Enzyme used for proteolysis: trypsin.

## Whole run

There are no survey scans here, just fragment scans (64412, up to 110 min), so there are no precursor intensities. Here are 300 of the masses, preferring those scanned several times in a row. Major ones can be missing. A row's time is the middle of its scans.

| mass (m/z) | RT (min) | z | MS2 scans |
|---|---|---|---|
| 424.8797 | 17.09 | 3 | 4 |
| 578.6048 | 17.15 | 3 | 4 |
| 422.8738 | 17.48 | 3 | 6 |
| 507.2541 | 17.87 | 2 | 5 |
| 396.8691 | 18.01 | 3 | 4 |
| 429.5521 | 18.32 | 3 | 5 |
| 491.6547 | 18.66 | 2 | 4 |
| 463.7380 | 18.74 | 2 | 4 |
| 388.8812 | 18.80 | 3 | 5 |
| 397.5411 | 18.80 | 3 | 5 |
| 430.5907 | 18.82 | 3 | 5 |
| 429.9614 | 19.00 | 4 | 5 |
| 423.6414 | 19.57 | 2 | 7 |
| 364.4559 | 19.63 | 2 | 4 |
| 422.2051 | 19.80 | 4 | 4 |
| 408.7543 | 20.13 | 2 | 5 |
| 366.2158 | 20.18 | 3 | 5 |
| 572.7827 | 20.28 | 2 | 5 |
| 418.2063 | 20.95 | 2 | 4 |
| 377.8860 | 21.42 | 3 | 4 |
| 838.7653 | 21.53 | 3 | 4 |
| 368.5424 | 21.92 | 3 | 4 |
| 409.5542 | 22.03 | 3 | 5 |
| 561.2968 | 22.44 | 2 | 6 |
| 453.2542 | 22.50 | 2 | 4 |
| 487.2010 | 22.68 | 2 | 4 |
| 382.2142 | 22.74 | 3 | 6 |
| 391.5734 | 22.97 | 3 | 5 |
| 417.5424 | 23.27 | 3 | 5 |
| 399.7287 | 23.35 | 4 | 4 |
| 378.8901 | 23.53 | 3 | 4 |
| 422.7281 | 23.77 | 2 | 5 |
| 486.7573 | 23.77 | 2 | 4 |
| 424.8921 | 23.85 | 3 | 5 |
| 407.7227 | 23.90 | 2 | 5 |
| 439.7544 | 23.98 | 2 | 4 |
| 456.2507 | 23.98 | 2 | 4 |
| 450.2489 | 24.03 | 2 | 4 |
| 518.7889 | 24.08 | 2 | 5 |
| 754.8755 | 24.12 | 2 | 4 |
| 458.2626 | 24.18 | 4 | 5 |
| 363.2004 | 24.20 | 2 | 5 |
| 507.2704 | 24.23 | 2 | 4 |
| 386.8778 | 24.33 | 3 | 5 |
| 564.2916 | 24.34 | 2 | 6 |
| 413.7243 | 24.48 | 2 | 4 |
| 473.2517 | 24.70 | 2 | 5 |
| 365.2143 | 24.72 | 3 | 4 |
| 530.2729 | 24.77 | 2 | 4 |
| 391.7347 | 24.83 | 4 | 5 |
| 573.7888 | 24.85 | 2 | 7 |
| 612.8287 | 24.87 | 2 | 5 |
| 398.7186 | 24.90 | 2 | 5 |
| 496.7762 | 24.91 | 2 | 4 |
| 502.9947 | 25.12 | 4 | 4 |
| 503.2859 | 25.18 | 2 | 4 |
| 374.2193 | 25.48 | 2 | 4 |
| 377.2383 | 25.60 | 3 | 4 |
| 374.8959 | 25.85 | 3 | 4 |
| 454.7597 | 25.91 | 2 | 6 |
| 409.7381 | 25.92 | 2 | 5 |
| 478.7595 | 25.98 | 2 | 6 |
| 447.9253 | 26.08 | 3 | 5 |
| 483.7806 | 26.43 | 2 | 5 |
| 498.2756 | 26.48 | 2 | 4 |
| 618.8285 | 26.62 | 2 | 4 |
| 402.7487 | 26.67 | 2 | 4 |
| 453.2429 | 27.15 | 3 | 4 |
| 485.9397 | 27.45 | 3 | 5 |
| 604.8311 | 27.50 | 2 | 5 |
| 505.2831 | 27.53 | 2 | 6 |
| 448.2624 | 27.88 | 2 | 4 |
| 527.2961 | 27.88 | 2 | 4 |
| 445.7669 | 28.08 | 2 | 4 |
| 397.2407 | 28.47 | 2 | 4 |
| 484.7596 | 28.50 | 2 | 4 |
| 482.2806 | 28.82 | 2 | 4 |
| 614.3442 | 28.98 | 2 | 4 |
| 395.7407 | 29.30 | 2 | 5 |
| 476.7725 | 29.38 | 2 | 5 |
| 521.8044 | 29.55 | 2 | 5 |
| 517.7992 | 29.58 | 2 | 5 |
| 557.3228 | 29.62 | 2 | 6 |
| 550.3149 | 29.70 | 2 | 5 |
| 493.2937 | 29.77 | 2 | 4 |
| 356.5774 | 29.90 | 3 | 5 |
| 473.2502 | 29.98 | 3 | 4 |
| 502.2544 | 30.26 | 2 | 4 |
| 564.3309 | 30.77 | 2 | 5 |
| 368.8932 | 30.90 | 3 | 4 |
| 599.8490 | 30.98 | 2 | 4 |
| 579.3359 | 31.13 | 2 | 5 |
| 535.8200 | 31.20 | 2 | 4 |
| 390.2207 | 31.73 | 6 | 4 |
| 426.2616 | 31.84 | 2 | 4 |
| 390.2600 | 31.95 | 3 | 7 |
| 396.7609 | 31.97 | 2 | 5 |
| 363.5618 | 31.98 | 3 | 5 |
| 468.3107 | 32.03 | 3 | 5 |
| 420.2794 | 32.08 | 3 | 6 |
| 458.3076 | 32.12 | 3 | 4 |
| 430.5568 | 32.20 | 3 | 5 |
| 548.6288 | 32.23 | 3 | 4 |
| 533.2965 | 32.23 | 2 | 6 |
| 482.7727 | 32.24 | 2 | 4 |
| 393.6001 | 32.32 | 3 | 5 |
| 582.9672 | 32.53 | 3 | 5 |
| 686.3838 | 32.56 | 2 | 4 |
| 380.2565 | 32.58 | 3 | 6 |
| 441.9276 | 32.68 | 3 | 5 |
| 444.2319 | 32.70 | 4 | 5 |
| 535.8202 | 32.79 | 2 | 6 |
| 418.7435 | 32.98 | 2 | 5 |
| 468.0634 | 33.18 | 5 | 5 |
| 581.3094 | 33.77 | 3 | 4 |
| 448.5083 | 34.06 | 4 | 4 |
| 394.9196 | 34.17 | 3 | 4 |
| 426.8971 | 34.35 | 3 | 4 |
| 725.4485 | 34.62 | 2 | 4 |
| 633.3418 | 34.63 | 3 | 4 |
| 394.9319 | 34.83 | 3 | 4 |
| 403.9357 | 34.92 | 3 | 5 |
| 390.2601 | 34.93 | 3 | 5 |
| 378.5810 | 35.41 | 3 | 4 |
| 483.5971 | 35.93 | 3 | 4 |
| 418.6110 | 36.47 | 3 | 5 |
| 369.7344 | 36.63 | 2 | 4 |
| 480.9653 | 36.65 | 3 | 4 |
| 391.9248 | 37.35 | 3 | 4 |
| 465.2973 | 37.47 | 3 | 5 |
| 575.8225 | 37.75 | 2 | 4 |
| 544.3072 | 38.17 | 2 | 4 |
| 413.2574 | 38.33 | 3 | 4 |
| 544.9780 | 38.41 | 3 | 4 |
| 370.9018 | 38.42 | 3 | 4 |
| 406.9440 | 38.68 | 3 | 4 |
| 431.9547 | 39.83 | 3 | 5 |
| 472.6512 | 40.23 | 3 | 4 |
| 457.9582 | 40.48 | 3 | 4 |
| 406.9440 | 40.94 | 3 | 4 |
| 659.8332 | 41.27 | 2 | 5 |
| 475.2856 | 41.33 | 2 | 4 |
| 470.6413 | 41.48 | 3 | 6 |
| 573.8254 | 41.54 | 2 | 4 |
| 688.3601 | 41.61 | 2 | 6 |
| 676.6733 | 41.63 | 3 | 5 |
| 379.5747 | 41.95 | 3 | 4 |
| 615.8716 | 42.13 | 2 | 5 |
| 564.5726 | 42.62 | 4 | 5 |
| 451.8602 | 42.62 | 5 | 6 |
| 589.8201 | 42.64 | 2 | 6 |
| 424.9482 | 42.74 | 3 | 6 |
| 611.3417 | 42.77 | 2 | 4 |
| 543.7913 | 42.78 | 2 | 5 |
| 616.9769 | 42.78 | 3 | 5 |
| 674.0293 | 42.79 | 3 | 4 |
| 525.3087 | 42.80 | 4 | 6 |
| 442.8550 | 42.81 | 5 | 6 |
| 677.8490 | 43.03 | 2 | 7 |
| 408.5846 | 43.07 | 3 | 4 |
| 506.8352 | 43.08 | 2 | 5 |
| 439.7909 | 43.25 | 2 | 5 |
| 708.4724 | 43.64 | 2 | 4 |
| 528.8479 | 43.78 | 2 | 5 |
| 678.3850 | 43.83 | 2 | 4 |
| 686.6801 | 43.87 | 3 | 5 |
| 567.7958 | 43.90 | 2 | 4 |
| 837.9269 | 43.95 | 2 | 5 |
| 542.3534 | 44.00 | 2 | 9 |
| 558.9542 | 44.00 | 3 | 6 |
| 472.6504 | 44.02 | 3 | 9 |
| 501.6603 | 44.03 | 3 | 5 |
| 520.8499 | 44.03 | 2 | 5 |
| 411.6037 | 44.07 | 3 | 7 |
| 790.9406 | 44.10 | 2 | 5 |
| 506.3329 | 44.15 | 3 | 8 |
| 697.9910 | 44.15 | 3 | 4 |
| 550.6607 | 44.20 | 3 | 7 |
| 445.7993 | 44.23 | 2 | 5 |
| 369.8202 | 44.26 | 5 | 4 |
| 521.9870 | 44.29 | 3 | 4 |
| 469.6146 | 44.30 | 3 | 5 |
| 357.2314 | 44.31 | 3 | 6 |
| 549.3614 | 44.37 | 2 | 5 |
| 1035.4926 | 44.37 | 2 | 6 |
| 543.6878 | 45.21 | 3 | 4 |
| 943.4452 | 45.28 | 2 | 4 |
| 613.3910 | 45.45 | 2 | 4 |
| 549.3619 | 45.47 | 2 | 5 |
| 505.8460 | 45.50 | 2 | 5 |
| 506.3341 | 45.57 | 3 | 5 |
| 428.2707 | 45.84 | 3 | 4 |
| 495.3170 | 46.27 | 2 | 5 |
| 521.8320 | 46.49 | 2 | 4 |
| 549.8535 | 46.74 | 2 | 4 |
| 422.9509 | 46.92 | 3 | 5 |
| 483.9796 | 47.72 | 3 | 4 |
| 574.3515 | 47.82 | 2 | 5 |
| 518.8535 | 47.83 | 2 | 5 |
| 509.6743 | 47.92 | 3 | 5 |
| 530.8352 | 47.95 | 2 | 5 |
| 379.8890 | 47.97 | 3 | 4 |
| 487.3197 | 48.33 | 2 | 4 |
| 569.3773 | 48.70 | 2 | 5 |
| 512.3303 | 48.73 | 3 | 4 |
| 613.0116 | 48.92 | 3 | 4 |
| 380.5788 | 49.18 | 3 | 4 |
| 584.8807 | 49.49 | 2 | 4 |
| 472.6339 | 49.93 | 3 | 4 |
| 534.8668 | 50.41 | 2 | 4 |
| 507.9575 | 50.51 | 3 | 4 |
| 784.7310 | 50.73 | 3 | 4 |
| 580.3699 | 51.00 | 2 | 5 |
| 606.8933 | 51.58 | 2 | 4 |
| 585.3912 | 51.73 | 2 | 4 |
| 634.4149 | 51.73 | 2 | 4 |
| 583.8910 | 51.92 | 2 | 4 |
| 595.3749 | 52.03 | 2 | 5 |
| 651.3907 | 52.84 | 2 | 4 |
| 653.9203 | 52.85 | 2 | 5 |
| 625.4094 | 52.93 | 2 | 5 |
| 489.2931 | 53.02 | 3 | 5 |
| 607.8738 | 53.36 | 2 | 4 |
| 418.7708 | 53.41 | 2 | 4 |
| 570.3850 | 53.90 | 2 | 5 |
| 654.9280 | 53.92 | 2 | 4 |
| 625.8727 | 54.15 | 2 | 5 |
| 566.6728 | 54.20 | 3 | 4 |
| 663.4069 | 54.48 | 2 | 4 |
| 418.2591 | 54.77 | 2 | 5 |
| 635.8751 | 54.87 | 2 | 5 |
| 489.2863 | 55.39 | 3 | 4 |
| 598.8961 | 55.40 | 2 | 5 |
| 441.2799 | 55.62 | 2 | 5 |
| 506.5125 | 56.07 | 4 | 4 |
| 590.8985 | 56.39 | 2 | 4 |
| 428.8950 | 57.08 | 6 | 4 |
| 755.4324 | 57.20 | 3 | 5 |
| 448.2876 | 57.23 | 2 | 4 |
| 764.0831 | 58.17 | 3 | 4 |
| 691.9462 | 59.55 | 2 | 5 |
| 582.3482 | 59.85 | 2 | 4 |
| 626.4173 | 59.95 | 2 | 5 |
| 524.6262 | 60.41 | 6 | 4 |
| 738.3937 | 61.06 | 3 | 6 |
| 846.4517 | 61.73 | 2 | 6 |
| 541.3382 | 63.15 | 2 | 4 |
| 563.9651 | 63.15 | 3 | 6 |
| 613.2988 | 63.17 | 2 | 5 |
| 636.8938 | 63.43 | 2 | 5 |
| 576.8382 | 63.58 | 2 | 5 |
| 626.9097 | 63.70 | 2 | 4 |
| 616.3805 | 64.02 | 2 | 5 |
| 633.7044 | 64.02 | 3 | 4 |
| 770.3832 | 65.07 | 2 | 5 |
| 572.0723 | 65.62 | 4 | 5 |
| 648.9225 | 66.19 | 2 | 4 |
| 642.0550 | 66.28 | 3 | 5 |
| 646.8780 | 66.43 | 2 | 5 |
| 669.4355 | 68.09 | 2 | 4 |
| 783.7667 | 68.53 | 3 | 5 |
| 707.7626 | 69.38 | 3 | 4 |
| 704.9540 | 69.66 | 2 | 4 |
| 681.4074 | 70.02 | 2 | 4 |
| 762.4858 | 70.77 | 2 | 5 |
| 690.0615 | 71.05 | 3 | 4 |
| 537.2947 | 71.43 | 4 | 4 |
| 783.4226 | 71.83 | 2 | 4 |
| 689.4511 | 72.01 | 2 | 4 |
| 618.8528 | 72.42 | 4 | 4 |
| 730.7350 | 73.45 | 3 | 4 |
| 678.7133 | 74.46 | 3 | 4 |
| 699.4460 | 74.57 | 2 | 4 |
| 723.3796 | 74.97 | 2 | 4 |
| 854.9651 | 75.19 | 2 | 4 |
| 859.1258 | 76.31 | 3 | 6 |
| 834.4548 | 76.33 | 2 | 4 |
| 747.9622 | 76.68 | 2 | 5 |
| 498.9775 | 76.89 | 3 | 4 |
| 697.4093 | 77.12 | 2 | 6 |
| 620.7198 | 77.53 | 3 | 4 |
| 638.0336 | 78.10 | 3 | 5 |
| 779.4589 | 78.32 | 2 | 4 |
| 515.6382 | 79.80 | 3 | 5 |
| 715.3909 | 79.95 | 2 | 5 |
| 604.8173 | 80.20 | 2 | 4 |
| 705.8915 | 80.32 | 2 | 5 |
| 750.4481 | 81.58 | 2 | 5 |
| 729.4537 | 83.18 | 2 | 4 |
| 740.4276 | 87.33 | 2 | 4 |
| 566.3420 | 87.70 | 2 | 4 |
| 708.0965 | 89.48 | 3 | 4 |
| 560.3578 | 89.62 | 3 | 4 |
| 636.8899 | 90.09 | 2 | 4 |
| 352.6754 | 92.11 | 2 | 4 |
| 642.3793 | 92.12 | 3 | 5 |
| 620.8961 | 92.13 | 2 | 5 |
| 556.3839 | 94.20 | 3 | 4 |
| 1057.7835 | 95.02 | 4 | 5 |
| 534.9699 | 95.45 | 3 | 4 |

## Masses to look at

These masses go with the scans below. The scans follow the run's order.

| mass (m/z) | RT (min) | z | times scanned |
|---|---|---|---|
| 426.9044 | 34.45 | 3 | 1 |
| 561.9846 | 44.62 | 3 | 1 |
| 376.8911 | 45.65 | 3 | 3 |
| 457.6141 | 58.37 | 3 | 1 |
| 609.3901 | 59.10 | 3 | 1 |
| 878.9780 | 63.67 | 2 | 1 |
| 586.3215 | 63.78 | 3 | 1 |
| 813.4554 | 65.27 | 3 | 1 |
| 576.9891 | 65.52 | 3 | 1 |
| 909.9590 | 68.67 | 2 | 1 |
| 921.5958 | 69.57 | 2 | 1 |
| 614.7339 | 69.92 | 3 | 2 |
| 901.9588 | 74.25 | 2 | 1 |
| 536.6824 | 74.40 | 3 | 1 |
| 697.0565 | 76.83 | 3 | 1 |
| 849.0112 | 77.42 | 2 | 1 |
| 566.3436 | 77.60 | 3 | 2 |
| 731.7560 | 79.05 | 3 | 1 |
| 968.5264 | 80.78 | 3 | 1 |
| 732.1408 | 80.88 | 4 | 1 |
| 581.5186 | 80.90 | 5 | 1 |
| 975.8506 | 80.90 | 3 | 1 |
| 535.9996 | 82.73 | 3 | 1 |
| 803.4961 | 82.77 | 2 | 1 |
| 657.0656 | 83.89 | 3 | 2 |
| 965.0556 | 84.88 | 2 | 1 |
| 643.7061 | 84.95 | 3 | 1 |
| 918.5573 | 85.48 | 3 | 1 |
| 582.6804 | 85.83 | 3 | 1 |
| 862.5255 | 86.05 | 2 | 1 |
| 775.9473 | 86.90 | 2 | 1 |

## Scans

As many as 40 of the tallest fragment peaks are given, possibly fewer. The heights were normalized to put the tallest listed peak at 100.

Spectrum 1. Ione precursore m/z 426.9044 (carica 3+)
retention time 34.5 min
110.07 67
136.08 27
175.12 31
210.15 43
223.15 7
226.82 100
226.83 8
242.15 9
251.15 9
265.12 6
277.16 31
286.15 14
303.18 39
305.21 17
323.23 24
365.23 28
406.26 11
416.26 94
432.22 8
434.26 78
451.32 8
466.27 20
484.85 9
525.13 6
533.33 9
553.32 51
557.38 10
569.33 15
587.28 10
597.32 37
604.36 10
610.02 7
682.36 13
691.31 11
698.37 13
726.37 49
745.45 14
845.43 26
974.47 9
Identified fragments: no assignments
Proposed peptide: unassigned
Some peaks fit a peptide that may have been co-isolated: [TMTpro]-EYEHLQR, 3+, precursor 426.90. Ions: y1 175.12, y2 303.18, y3 416.26, y4 553.32, b2 597.32, y5 682.36, b3 726.37, y6 845.43

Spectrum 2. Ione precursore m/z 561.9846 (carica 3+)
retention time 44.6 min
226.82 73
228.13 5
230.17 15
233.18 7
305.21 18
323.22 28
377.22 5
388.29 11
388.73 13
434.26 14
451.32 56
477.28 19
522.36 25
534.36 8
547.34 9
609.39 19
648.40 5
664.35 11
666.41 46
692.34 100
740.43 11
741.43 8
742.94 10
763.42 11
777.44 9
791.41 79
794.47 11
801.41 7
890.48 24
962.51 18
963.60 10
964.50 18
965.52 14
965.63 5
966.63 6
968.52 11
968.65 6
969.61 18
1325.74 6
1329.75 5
Identified fragments:
int VQ: 228.13
intact tag: 305.21
y5-H2O++: 388.73
b1: 434.26
y1: 451.32
y2: 522.36
y3: 609.39
y4-H2O: 648.40
a3: 664.35
y4: 666.41
b3: 692.34
a4: 763.42
y5-NH3: 777.44
b4: 791.41
y5: 794.47
b5: 890.48
Proposed peptide: [TMTpro]-EEEVVQGSAK[TMTpro] (confidence 0.99)

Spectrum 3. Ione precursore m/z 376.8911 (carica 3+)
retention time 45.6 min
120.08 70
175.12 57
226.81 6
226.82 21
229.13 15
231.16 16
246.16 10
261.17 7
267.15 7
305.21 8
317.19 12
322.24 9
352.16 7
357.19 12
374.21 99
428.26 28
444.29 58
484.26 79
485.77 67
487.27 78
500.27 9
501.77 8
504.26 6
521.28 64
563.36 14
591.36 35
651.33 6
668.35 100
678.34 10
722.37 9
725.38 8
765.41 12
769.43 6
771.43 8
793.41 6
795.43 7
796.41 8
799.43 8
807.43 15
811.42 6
Identified fragments:
Imm-F: 120.08
y1: 175.12
y2-NH3: 229.13
b1++: 231.16
y2: 246.16
intact tag: 305.21
y3: 317.19
int FFG: 352.16
y4-NH3: 357.19
y4: 374.21
y5-NH3: 504.26
y5: 521.28
b2-NH3: 591.36
y6-NH3: 651.33
y6: 668.35
Proposed peptide: [TMTpro]-RFFGAAR (confidence 0.99)

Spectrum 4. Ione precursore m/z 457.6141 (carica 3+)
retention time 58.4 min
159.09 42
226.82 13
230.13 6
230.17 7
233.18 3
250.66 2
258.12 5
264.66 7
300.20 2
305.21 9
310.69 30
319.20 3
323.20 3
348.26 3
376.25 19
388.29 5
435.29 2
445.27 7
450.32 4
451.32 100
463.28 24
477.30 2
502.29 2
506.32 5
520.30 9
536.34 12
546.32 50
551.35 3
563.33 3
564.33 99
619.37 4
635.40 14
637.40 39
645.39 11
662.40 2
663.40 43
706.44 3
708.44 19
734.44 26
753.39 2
Identified fragments:
Imm-W: 159.09
int AW-CO: 230.13
int AW: 258.12
intact tag: 305.21
y2-NH3++: 310.69
y2++: 319.20
a1: 348.26
b1: 376.25
a2: 435.29
b2-H2O: 445.27
y1: 451.32
b2: 463.28
a3: 536.34
b3-H2O: 546.32
b3: 564.33
a4: 635.40
y2: 637.40
b4-H2O: 645.39
b4: 663.40
a5: 706.44
y3: 708.44
b5: 734.44
Proposed peptide: [TMTpro]-ASTVAWK[TMTpro] (confidence 0.99)

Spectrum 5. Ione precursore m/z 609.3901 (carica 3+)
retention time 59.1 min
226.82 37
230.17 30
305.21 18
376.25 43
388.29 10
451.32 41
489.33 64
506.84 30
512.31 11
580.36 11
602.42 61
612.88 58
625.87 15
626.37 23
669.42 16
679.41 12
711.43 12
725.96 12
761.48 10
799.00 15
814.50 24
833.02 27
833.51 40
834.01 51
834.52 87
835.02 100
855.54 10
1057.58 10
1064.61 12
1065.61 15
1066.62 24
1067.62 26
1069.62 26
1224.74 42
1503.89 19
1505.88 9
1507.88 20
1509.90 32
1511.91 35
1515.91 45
Identified fragments:
intact tag: 305.21
b1: 376.25
y1: 451.32
b2: 489.33
y3++: 506.84
y2: 580.36
b3: 602.42
y5++: 612.88
y6++: 669.42
y7++: 725.96
b5: 814.50
y5: 1224.74
Proposed peptide: [TMTpro]-ALLPDK[TMTpro]EK[TMTpro] (confidence 0.99)

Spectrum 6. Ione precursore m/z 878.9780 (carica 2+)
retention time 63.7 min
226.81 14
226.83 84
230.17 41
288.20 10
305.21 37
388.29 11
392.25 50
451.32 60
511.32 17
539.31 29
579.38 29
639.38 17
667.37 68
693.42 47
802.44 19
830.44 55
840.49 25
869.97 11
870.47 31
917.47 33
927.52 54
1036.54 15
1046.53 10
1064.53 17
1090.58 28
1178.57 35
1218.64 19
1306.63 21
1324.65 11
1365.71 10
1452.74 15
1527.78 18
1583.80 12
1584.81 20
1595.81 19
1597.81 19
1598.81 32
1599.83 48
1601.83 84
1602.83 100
Identified fragments:
intact tag: 305.21
b1: 392.25
y1: 451.32
a2: 511.32
b2: 539.31
y2: 579.38
a3: 639.38
b3: 667.37
y3: 693.42
a4: 802.44
b4: 830.44
y4: 840.49
parent-H2O++: 869.97
parent-NH3++: 870.47
b5: 917.47
y5: 927.52
a6: 1036.54
b6-H2O: 1046.53
b6: 1064.53
y6: 1090.58
b7: 1178.57
y7: 1218.64
b8: 1306.63
y8: 1365.71
Proposed peptide: [TMTpro]-SFQYSFNQK[TMTpro] (confidence 0.99)

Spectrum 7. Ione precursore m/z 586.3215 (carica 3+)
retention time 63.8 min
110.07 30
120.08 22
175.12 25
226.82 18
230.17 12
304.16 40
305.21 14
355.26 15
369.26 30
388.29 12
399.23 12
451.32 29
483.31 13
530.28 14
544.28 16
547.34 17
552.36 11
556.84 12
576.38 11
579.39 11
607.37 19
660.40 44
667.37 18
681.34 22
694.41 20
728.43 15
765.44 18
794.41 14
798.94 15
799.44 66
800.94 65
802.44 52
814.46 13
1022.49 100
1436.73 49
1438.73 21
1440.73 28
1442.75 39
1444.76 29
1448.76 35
The same neutral mass as scan 6, in a different charge state and at about the same time. The peaks in common include scan 6's b3, y1 and y2.
Identified fragments:
Imm-F: 120.08
intact tag: 305.21
y1: 451.32
y2: 579.39
b3: 667.37
Proposed peptide: [TMTpro]-SFQYSFNQK[TMTpro] (confidence 0.90)

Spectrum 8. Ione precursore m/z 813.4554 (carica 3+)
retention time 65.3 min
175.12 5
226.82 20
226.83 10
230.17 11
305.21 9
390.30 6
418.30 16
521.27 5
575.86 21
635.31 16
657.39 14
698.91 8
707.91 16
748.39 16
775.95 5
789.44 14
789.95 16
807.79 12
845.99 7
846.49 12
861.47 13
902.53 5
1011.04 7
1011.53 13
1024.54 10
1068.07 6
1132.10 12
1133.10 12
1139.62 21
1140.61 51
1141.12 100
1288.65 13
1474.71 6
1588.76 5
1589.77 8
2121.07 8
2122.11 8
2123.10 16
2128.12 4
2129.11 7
Identified fragments:
y1: 175.12
intact tag: 305.21
a1: 390.30
b1: 418.30
y5: 521.27
b5++: 575.86
y6: 635.31
b6++: 657.39
b7-H2O++: 698.91
b7++: 707.91
y7: 748.39
b8++: 789.44
b8++ iso1: 789.95
parent-NH3+++: 807.79
b9++: 845.99
b9++ iso1: 846.49
y8: 861.47
b10++: 902.53
y15++: 1011.04
y15++ iso1: 1011.53
y9: 1024.54
y11: 1288.65
y13: 1474.71
y14: 1588.76
y14 iso1: 1589.77
Proposed peptide: [TMTpro]-IK[TMTpro]NGEYTYIINTTSGR (confidence 0.99)

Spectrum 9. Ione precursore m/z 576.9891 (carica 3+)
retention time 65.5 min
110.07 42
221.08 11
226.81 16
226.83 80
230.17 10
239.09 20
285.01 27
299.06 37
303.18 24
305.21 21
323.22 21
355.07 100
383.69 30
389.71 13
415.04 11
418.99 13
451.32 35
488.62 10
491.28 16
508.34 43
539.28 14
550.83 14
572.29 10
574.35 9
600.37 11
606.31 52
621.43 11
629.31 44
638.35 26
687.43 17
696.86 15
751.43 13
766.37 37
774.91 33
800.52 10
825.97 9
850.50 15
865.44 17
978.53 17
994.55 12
Identified fragments:
Imm-H: 110.07
intact tag: 305.21
y7++: 383.69
b2: 539.28
b7++: 550.83
y5: 572.29
b3-CH4SO: 574.35
y6: 629.31
b3: 638.35
b4-CH4SO: 687.43
b4: 751.43
y7: 766.37
b5-CH4SO: 800.52
y8: 865.44
y9: 978.53
Proposed peptide: [TMTpro]-SM[Oxidation]VLLVHGGPWGR (confidence 0.99)

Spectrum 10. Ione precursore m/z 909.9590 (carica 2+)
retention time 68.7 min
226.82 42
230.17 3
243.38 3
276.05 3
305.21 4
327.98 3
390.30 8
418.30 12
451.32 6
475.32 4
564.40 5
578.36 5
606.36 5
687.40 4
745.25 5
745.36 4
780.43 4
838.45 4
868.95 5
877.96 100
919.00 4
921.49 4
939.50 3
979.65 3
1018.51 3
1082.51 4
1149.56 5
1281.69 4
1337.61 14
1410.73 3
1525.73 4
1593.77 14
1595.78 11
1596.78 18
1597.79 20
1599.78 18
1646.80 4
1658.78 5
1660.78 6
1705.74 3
Identified fragments:
intact tag: 305.21
a1: 390.30
b1: 418.30
b2: 475.32
a3: 578.36
b3: 606.36
b5: 838.45
parent-CH4SO++: 877.96
b6-H2O: 921.49
b6: 939.50
y10-CH4SO: 1018.51
y10: 1082.51
y11-CH4SO: 1149.56
b10: 1281.69
b11: 1410.73
Proposed peptide: [TMTpro]-LGMMTTVSGVEM[Oxidation]SR (confidence 0.90)

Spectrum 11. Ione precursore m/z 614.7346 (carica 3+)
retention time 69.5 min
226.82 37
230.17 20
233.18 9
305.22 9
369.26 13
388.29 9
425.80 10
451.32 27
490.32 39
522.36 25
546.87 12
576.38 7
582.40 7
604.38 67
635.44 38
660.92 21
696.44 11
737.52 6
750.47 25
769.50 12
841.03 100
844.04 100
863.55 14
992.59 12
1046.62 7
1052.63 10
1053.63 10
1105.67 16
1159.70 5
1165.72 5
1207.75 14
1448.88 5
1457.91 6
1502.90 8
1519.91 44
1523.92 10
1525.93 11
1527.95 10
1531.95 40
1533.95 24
Identified fragments:
intact tag: 305.22
b1++: 369.26
b2++: 425.80
y1: 451.32
b3++: 490.32
y2: 522.36
b4++: 546.87
b5++: 604.38
y3: 635.44
b6++: 660.92
b7++: 696.44
b1: 737.52
y4: 750.47
y5: 863.55
y6: 992.59
y7: 1105.67
b5: 1207.75
Proposed peptide: [TMTpro]-K[TMTpro]IELDLAK[TMTpro] (confidence 0.99)

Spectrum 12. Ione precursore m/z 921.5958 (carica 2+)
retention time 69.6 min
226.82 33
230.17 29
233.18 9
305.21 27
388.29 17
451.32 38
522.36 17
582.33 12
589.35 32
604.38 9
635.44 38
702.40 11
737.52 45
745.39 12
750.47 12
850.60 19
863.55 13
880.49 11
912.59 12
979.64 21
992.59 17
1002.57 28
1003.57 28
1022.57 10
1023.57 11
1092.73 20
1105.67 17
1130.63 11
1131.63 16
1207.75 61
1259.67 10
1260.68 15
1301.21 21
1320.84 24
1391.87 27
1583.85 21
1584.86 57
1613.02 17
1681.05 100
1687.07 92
Same neutral mass as scan 11, in a different charge state and at about the same time. Shared peaks include scan 11's b5++, y1, y2, y3, y4, y5, y6 and y7.
Identified fragments:
intact tag: 305.21
y1: 451.32
y2: 522.36
b5++: 604.38
y3: 635.44
b1: 737.52
y4: 750.47
b2: 850.60
y5: 863.55
parent-H2O++: 912.59
b3: 979.64
y6: 992.59
b4: 1092.73
y7: 1105.67
b5: 1207.75
b6: 1320.84
b7: 1391.87
Proposed peptide: [TMTpro]-K[TMTpro]IELDLAK[TMTpro] (confidence 0.99)

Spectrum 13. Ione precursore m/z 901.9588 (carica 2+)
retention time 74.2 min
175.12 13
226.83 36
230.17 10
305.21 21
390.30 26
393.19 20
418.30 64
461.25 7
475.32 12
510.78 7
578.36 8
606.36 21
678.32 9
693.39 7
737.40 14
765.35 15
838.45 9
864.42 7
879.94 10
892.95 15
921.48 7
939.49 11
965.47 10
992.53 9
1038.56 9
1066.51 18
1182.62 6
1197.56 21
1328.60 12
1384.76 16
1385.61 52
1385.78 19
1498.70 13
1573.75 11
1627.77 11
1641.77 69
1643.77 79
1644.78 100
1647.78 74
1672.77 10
Relative to scan 10, this peptide measures about 16.00 Da lighter. Recurring here: that scan's b1, b2, b3, b5 and b6. Moved by the same mass: scan 10's y10 to 1066.51.
Identified fragments:
y1: 175.12
intact tag: 305.21
a1: 390.30
y3: 393.19
b1: 418.30
b2: 475.32
a3: 578.36
b3: 606.36
y6: 678.32
b4: 737.40
y7: 765.35
b5: 838.45
y8: 864.42
parent-H2O++: 892.95
b6-H2O: 921.48
b6: 939.49
y9: 965.47
b7: 1038.56
y10: 1066.51
b9: 1182.62
y11: 1197.56
y12: 1328.60
y13: 1385.61
Proposed peptide: [TMTpro]-LGMMTTVSGVEMSR (confidence 0.99)

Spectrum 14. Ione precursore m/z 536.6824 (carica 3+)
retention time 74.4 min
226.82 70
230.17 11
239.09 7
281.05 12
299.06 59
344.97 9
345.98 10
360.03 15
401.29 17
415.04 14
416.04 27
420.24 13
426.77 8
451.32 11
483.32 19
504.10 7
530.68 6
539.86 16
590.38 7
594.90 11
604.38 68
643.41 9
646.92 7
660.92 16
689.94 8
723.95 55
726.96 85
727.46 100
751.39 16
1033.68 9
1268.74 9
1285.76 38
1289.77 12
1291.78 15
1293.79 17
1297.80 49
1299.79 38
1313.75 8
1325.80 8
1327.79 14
Identified fragments:
y3: 401.29
b1: 420.24
b2++: 426.77
b3++: 483.32
parent-H2O+++: 530.68
b4++: 539.86
y7++: 594.90
b5++: 604.38
y5: 643.41
b6++: 660.92
Proposed peptide: [TMTpro]-DK[TMTpro]ILEIIR (confidence 0.80); else [TMTpro]-DK[TMTpro]LLEIIR (confidence 0.15)
The I/L forms fit the peaks equally well.

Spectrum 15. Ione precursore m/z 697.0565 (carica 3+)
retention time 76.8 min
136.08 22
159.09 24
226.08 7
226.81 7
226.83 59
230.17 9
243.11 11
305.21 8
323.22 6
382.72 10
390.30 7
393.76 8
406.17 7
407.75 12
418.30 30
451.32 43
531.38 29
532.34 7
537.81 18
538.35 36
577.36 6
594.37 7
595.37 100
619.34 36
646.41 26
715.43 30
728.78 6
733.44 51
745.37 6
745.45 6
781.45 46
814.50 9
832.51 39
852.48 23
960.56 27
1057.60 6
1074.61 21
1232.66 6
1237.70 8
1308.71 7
Identified fragments:
Imm-Y: 136.08
Imm-W: 159.09
int QN: 243.11
intact tag: 305.21
y4-NH3++: 382.72
a1: 390.30
int QNY: 406.17
b1: 418.30
y1: 451.32
b2: 531.38
y2: 538.35
y3-H2O: 577.36
y3: 595.37
b3: 646.41
b4-H2O: 715.43
b4: 733.44
y4: 781.45
b5-H2O: 814.50
b5: 832.51
y5: 852.48
b6: 960.56
b7: 1074.61
b9: 1308.71
Proposed peptide: [TMTpro]-LIN[Deamidated]SVQNYAWGSK[TMTpro] (confidence 0.99)

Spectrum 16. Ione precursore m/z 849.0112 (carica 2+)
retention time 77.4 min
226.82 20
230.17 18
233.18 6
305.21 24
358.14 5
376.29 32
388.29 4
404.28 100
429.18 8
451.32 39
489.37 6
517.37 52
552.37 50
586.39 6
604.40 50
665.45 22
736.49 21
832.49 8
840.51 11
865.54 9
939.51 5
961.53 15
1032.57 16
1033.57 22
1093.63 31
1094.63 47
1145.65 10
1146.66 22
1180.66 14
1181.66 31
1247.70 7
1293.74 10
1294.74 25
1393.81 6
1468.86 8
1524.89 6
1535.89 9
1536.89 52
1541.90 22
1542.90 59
Identified fragments:
intact tag: 305.21
int PME: 358.14
a1: 376.29
b1: 404.28
int PMEA: 429.18
y1: 451.32
a2: 489.37
b2: 517.37
y2: 552.37
b3-H2O: 586.39
b3: 604.40
y3: 665.45
y4: 736.49
b5: 832.49
y5: 865.54
b6: 961.53
b7: 1032.57
y7: 1093.63
b8: 1145.65
y8: 1180.66
y9: 1293.74
Proposed peptide: [TMTpro]-VISPMEAITK[TMTpro] (confidence 0.99)

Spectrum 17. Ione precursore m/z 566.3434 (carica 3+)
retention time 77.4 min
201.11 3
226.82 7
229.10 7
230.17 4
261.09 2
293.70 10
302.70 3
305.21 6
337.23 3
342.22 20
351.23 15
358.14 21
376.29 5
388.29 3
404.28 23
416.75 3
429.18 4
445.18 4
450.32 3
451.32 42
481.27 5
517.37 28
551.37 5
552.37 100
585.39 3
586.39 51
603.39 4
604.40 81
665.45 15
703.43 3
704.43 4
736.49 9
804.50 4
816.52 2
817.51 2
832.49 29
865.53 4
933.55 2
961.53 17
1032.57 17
The same neutral mass as scan 16, at another charge and at about the same time. Shared peaks include that scan's b5, b6, b7, y1, y2, y3, y4 and y5.
Identified fragments:
int PM-CO: 201.11
int PM: 229.10
int ME: 261.09
intact tag: 305.21
int PME: 358.14
a1: 376.29
b1: 404.28
int PMEA: 429.18
int SPME: 445.18
y1: 451.32
b2: 517.37
y2: 552.37
b3-H2O: 586.39
b3: 604.40
y3: 665.45
y4: 736.49
a5: 804.50
b5: 832.49
y5: 865.53
b6: 961.53
b7: 1032.57
Proposed peptide: [TMTpro]-VISPMEAITK[TMTpro] (confidence 0.99)

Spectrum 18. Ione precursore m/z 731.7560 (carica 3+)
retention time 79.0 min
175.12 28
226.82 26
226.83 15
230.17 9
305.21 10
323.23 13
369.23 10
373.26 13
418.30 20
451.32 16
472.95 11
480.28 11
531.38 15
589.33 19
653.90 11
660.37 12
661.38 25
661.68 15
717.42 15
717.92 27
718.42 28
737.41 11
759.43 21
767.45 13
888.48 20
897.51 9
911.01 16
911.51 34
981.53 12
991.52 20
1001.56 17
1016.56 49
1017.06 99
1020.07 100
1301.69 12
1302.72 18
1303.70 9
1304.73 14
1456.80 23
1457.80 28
Identified fragments:
y1: 175.12
intact tag: 305.21
b3++: 369.23
y3: 373.26
b1: 418.30
y6: 660.37
b10++: 717.92
b10++ iso1: 718.42
y7: 759.43
b11++: 767.45
y8: 888.48
b14++: 911.01
b14++ iso1: 911.51
y9: 1001.56
y12: 1302.72
y14: 1456.80
y14 iso1: 1457.80
Proposed peptide: [TMTpro]-LYRPGTSILEVTGEVVR (confidence 0.99)

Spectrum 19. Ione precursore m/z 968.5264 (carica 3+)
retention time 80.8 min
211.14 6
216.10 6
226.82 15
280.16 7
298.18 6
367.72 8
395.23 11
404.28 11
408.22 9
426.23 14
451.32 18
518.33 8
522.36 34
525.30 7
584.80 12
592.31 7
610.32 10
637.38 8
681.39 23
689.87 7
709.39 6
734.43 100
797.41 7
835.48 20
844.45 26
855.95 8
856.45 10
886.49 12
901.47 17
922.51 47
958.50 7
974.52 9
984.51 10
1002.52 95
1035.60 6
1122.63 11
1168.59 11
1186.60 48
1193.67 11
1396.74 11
Identified fragments:
int PL: 211.14
int SQ: 216.10
int SPL-H2O: 280.16
int SPL: 298.18
y4++: 367.72
int PSPL: 395.23
b1: 404.28
int PLSQ: 426.23
y1: 451.32
b2: 518.33
y2: 522.36
int PLSQV: 525.30
int PSPLSQ: 610.32
y3: 637.38
b3: 681.39
y4: 734.43
y5: 835.48
b4: 844.45
b5: 901.47
y6: 922.51
a6: 974.52
b6-H2O: 984.51
b6: 1002.52
y7: 1035.60
y8: 1122.63
b8-H2O: 1168.59
b8: 1186.60
y9: 1193.67
b10: 1396.74
Proposed peptide: [TMTpro]-VNYYGTPSPLSQVASISTPDAK[TMTpro] (confidence 0.99)

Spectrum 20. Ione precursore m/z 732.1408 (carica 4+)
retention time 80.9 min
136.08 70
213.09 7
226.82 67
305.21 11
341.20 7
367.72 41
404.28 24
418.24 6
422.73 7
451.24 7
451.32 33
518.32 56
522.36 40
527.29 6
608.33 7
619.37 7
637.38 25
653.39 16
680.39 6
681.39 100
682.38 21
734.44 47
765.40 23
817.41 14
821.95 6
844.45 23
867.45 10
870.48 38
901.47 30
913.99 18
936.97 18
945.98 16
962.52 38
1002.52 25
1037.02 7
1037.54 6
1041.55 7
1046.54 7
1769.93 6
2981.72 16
Identified fragments: no assignments
Proposed peptide: none found

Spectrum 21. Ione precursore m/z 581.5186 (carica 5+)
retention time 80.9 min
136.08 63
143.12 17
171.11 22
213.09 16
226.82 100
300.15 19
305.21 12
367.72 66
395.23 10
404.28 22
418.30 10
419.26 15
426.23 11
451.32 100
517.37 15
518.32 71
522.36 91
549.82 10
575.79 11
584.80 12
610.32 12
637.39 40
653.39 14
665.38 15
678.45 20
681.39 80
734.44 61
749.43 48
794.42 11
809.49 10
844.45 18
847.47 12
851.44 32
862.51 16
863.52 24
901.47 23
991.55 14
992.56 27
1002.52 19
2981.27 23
Same neutral mass as scan 19, in a different charge state and at about the same time. The peaks in common include scan 19's b4, b5, b6, y1, y2, y3, y4 and y4++.
Identified fragments:
Imm-Y: 136.08
int VA-CO: 143.12
int VA: 171.11
int PD: 213.09
intact tag: 305.21
y4++: 367.72
int PSPL: 395.23
b1: 404.28
int PLSQ: 426.23
y1: 451.32
b2: 518.32
y2: 522.36
int PSPLSQ: 610.32
y3: 637.39
a3: 653.39
b3: 681.39
y4: 734.44
b4: 844.45
b5: 901.47
b6: 1002.52
Proposed peptide: [TMTpro]-VNYYGTPSPLSQVASISTPDAK[TMTpro] (confidence 0.90)

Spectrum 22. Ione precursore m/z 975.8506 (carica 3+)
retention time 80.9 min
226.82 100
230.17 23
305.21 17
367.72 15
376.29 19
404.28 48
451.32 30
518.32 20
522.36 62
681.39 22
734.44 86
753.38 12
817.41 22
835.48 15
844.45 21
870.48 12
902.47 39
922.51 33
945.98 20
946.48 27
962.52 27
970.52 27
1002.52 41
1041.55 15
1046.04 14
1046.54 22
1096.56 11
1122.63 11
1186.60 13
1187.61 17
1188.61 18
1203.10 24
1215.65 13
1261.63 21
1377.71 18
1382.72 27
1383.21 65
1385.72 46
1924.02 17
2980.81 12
Identified fragments: no assignments
Proposed peptide: no confident match

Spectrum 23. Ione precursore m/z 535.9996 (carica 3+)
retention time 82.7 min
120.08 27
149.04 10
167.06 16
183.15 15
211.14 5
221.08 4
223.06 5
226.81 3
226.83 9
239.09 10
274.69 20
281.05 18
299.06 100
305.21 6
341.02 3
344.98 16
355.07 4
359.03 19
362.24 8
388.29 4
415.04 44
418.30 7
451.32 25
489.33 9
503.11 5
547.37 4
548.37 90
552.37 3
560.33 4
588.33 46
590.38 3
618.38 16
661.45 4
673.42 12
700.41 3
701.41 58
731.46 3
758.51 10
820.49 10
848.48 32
Identified fragments:
Imm-F: 120.08
int PL-CO: 183.15
int PL: 211.14
y2++: 274.69
intact tag: 305.21
b1: 362.24
y1: 451.32
y2: 548.37
a3: 560.33
b3: 588.33
y3: 661.45
a4: 673.42
b4: 701.41
y4: 758.51
a5: 820.49
b5: 848.48
Proposed peptide: [TMTpro]-GPELFPLPK[TMTpro] (confidence 0.99)

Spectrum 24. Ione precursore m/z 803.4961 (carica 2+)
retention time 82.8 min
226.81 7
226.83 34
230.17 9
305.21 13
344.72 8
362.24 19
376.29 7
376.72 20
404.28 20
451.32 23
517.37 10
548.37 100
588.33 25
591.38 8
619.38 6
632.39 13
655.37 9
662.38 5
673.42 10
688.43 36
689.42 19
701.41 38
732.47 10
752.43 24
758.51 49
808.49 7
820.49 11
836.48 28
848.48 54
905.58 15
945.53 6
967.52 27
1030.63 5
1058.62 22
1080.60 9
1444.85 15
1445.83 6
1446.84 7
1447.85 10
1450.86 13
Same neutral mass as scan 23, at another charge and at about the same time. Shared peaks include scan 23's b1, b3, b4, b5, y1, y2 and y4.
Identified fragments:
intact tag: 305.21
b1: 362.24
y1: 451.32
y2: 548.37
b3: 588.33
a4: 673.42
b4: 701.41
y4: 758.51
a5: 820.49
b5: 848.48
y5: 905.58
b6: 945.53
a7: 1030.63
b7: 1058.62
Proposed peptide: [TMTpro]-GPELFPLPK[TMTpro] (confidence 0.99)

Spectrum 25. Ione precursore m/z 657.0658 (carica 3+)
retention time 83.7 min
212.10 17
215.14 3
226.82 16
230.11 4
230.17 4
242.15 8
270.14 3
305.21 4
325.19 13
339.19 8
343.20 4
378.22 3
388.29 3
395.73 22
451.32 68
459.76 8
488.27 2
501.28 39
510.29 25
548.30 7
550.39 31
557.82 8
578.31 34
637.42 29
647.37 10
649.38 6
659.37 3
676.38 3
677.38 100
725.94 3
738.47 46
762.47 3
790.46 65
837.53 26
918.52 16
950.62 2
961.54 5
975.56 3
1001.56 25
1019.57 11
Identified fragments:
int QT-H2O: 212.10
int TI: 215.14
int QT: 230.11
int LQ: 242.15
intact tag: 305.21
int LQT-H2O: 325.19
int LQT: 343.20
y1: 451.32
y2: 550.39
b3: 578.31
y3: 637.42
a4: 649.38
b4-H2O: 659.37
b4: 677.38
y4: 738.47
a5: 762.47
b5: 790.46
y5: 837.53
b6: 918.52
y6: 950.62
b7-H2O: 1001.56
b7: 1019.57
Proposed peptide: [TMTpro]-SGEVLQTIVTSVK[TMTpro] (confidence 0.99)

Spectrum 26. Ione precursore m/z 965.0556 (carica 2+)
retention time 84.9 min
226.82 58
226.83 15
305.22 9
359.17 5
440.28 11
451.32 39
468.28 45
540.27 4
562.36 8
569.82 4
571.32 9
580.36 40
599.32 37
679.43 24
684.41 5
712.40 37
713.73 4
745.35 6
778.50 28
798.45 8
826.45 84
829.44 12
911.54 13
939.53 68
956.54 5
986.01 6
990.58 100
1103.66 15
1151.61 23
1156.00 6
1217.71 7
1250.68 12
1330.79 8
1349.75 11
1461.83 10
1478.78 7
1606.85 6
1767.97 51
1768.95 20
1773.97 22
Identified fragments:
intact tag: 305.22
int MLN: 359.17
a1: 440.28
y1: 451.32
b1: 468.28
int PDVVE: 540.27
y2-H2O: 562.36
a2: 571.32
y2: 580.36
b2: 599.32
y3: 679.43
a3: 684.41
b3: 712.40
y4: 778.50
a4: 798.45
b4: 826.45
a5: 911.54
b5: 939.53
parent-NH3++: 956.54
y6: 990.58
y7: 1103.66
b7: 1151.61
y8: 1217.71
b8: 1250.68
y9: 1330.79
b9: 1349.75
y10: 1461.83
b10: 1478.78
Proposed peptide: [TMTpro]-YMLNLPDVVEK[TMTpro] (confidence 0.99)

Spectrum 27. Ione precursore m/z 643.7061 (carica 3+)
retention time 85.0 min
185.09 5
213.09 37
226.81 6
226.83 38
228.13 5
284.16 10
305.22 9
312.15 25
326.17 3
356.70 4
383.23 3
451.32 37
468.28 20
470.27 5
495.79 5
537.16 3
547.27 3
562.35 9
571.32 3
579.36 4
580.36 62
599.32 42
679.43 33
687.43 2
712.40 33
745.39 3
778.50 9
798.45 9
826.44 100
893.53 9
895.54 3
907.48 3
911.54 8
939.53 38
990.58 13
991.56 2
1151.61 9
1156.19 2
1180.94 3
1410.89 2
Same neutral mass as scan 26, at another charge and at about the same time. Recurring here: that scan's b4, b5, b7, y1, y2, y3, y4 and y6.
Identified fragments:
int PD-CO: 185.09
int PD: 213.09
int LN: 228.13
intact tag: 305.22
int PDV: 312.15
int LPD: 326.17
y1: 451.32
b1: 468.28
y6++: 495.79
y2-H2O: 562.35
a2: 571.32
y2: 580.36
b2: 599.32
y3: 679.43
b3: 712.40
y4: 778.50
a4: 798.45
b4: 826.44
y5: 893.53
a5: 911.54
b5: 939.53
y6: 990.58
b7: 1151.61
Proposed peptide: [TMTpro]-YMLNLPDVVEK[TMTpro] (confidence 0.99)

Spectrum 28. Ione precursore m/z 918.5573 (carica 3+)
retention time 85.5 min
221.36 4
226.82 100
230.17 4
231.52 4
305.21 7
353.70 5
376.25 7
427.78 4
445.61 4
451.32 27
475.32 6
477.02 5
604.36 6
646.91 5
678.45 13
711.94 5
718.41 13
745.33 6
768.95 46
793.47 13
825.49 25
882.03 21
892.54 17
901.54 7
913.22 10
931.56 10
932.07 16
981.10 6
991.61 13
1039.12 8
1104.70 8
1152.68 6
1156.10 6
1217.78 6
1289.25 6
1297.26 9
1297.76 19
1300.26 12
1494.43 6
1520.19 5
Identified fragments:
intact tag: 305.21
b1: 376.25
y1: 451.32
b6++: 604.36
y3: 678.45
b4: 718.41
b9++: 768.95
y4: 793.47
b10++: 825.49
b11++: 882.03
y5: 892.54
b12++: 931.56
b12++ iso1: 932.07
b13++: 981.10
y6: 991.61
y7: 1104.70
y8: 1217.78
Proposed peptide: [TMTpro]-ALNDK[TMTpro]GITDILVVDNLK[TMTpro] (confidence 0.99)

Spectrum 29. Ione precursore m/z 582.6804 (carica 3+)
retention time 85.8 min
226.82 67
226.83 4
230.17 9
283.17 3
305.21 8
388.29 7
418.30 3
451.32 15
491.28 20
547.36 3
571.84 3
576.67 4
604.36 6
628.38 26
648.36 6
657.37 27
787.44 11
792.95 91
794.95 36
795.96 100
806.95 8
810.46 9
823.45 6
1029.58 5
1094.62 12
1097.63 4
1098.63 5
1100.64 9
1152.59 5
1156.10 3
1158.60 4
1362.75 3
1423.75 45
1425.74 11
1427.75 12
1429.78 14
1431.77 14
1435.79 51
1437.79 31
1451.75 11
Identified fragments: no assignments
Proposed peptide: unidentified

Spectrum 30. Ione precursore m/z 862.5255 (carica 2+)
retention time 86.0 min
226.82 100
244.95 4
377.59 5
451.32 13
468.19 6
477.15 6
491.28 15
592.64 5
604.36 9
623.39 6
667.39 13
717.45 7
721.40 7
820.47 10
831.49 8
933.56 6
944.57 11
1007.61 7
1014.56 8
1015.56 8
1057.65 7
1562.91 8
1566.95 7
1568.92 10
Identified fragments:
y1: 451.32
b2: 491.28
b3: 604.36
y3: 667.39
b4: 717.45
b5: 831.49
b6: 944.57
y6: 1007.61
b7: 1057.65
Proposed peptide: [TMTpro]-ADLINLISEK[TMTpro] (confidence 0.99)

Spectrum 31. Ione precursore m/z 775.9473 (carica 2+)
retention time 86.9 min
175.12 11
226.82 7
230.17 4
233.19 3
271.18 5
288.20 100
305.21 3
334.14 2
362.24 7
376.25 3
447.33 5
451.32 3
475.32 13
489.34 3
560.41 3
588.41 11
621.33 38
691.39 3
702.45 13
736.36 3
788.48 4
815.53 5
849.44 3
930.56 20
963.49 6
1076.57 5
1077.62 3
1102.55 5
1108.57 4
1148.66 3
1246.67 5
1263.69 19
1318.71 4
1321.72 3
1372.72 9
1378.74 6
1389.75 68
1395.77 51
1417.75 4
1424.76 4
Identified fragments:
y1: 175.12
y2-NH3: 271.18
y2: 288.20
intact tag: 305.21
int DFA: 334.14
b1: 362.24
a2: 447.33
b2: 475.32
a3: 560.41
b3: 588.41
y5: 621.33
b4: 702.45
y6: 736.36
b5: 815.53
y7: 849.44
b6: 930.56
y8: 963.49
y9: 1076.57
b7: 1077.62
b8: 1148.66
b9-NH3: 1246.67
b9: 1263.69
Proposed peptide: [TMTpro]-GLINLDFADIR (confidence 0.99)

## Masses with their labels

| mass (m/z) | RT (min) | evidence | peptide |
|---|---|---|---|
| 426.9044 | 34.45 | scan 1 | unassigned |
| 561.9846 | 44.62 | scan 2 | [TMTpro]-EEEVVQGSAK[TMTpro] |
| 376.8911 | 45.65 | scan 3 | [TMTpro]-RFFGAAR |
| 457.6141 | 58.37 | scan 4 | [TMTpro]-ASTVAWK[TMTpro] |
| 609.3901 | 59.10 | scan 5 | [TMTpro]-ALLPDK[TMTpro]EK[TMTpro] |
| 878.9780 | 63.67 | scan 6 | [TMTpro]-SFQYSFNQK[TMTpro] |
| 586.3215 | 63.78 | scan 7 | [TMTpro]-SFQYSFNQK[TMTpro] |
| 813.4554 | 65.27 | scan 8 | [TMTpro]-IK[TMTpro]NGEYTYIINTTSGR |
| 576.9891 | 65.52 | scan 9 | [TMTpro]-SM[Oxidation]VLLVHGGPWGR |
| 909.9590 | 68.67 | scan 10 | [TMTpro]-LGMMTTVSGVEM[Oxidation]SR |
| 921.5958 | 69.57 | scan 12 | [TMTpro]-K[TMTpro]IELDLAK[TMTpro] |
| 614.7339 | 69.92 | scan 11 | [TMTpro]-K[TMTpro]IELDLAK[TMTpro] |
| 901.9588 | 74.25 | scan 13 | [TMTpro]-LGMMTTVSGVEMSR |
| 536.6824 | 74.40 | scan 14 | [TMTpro]-DK[TMTpro]ILEIIR (I or L uncertain) |
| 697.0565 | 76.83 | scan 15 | [TMTpro]-LIN[Deamidated]SVQNYAWGSK[TMTpro] |
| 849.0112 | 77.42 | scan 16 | [TMTpro]-VISPMEAITK[TMTpro] |
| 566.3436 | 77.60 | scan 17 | [TMTpro]-VISPMEAITK[TMTpro] |
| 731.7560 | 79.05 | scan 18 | [TMTpro]-LYRPGTSILEVTGEVVR |
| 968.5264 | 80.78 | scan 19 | [TMTpro]-VNYYGTPSPLSQVASISTPDAK[TMTpro] |
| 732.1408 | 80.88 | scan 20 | unassigned |
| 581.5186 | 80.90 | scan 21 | [TMTpro]-VNYYGTPSPLSQVASISTPDAK[TMTpro] |
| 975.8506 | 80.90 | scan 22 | unassigned |
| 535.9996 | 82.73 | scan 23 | [TMTpro]-GPELFPLPK[TMTpro] |
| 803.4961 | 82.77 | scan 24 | [TMTpro]-GPELFPLPK[TMTpro] |
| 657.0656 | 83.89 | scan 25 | [TMTpro]-SGEVLQTIVTSVK[TMTpro] |
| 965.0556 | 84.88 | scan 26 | [TMTpro]-YMLNLPDVVEK[TMTpro] |
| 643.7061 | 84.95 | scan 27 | [TMTpro]-YMLNLPDVVEK[TMTpro] |
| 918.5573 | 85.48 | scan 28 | [TMTpro]-ALNDK[TMTpro]GITDILVVDNLK[TMTpro] |
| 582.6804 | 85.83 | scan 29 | unassigned |
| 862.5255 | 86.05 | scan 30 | [TMTpro]-ADLINLISEK[TMTpro] |
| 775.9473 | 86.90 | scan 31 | [TMTpro]-GLINLDFADIR |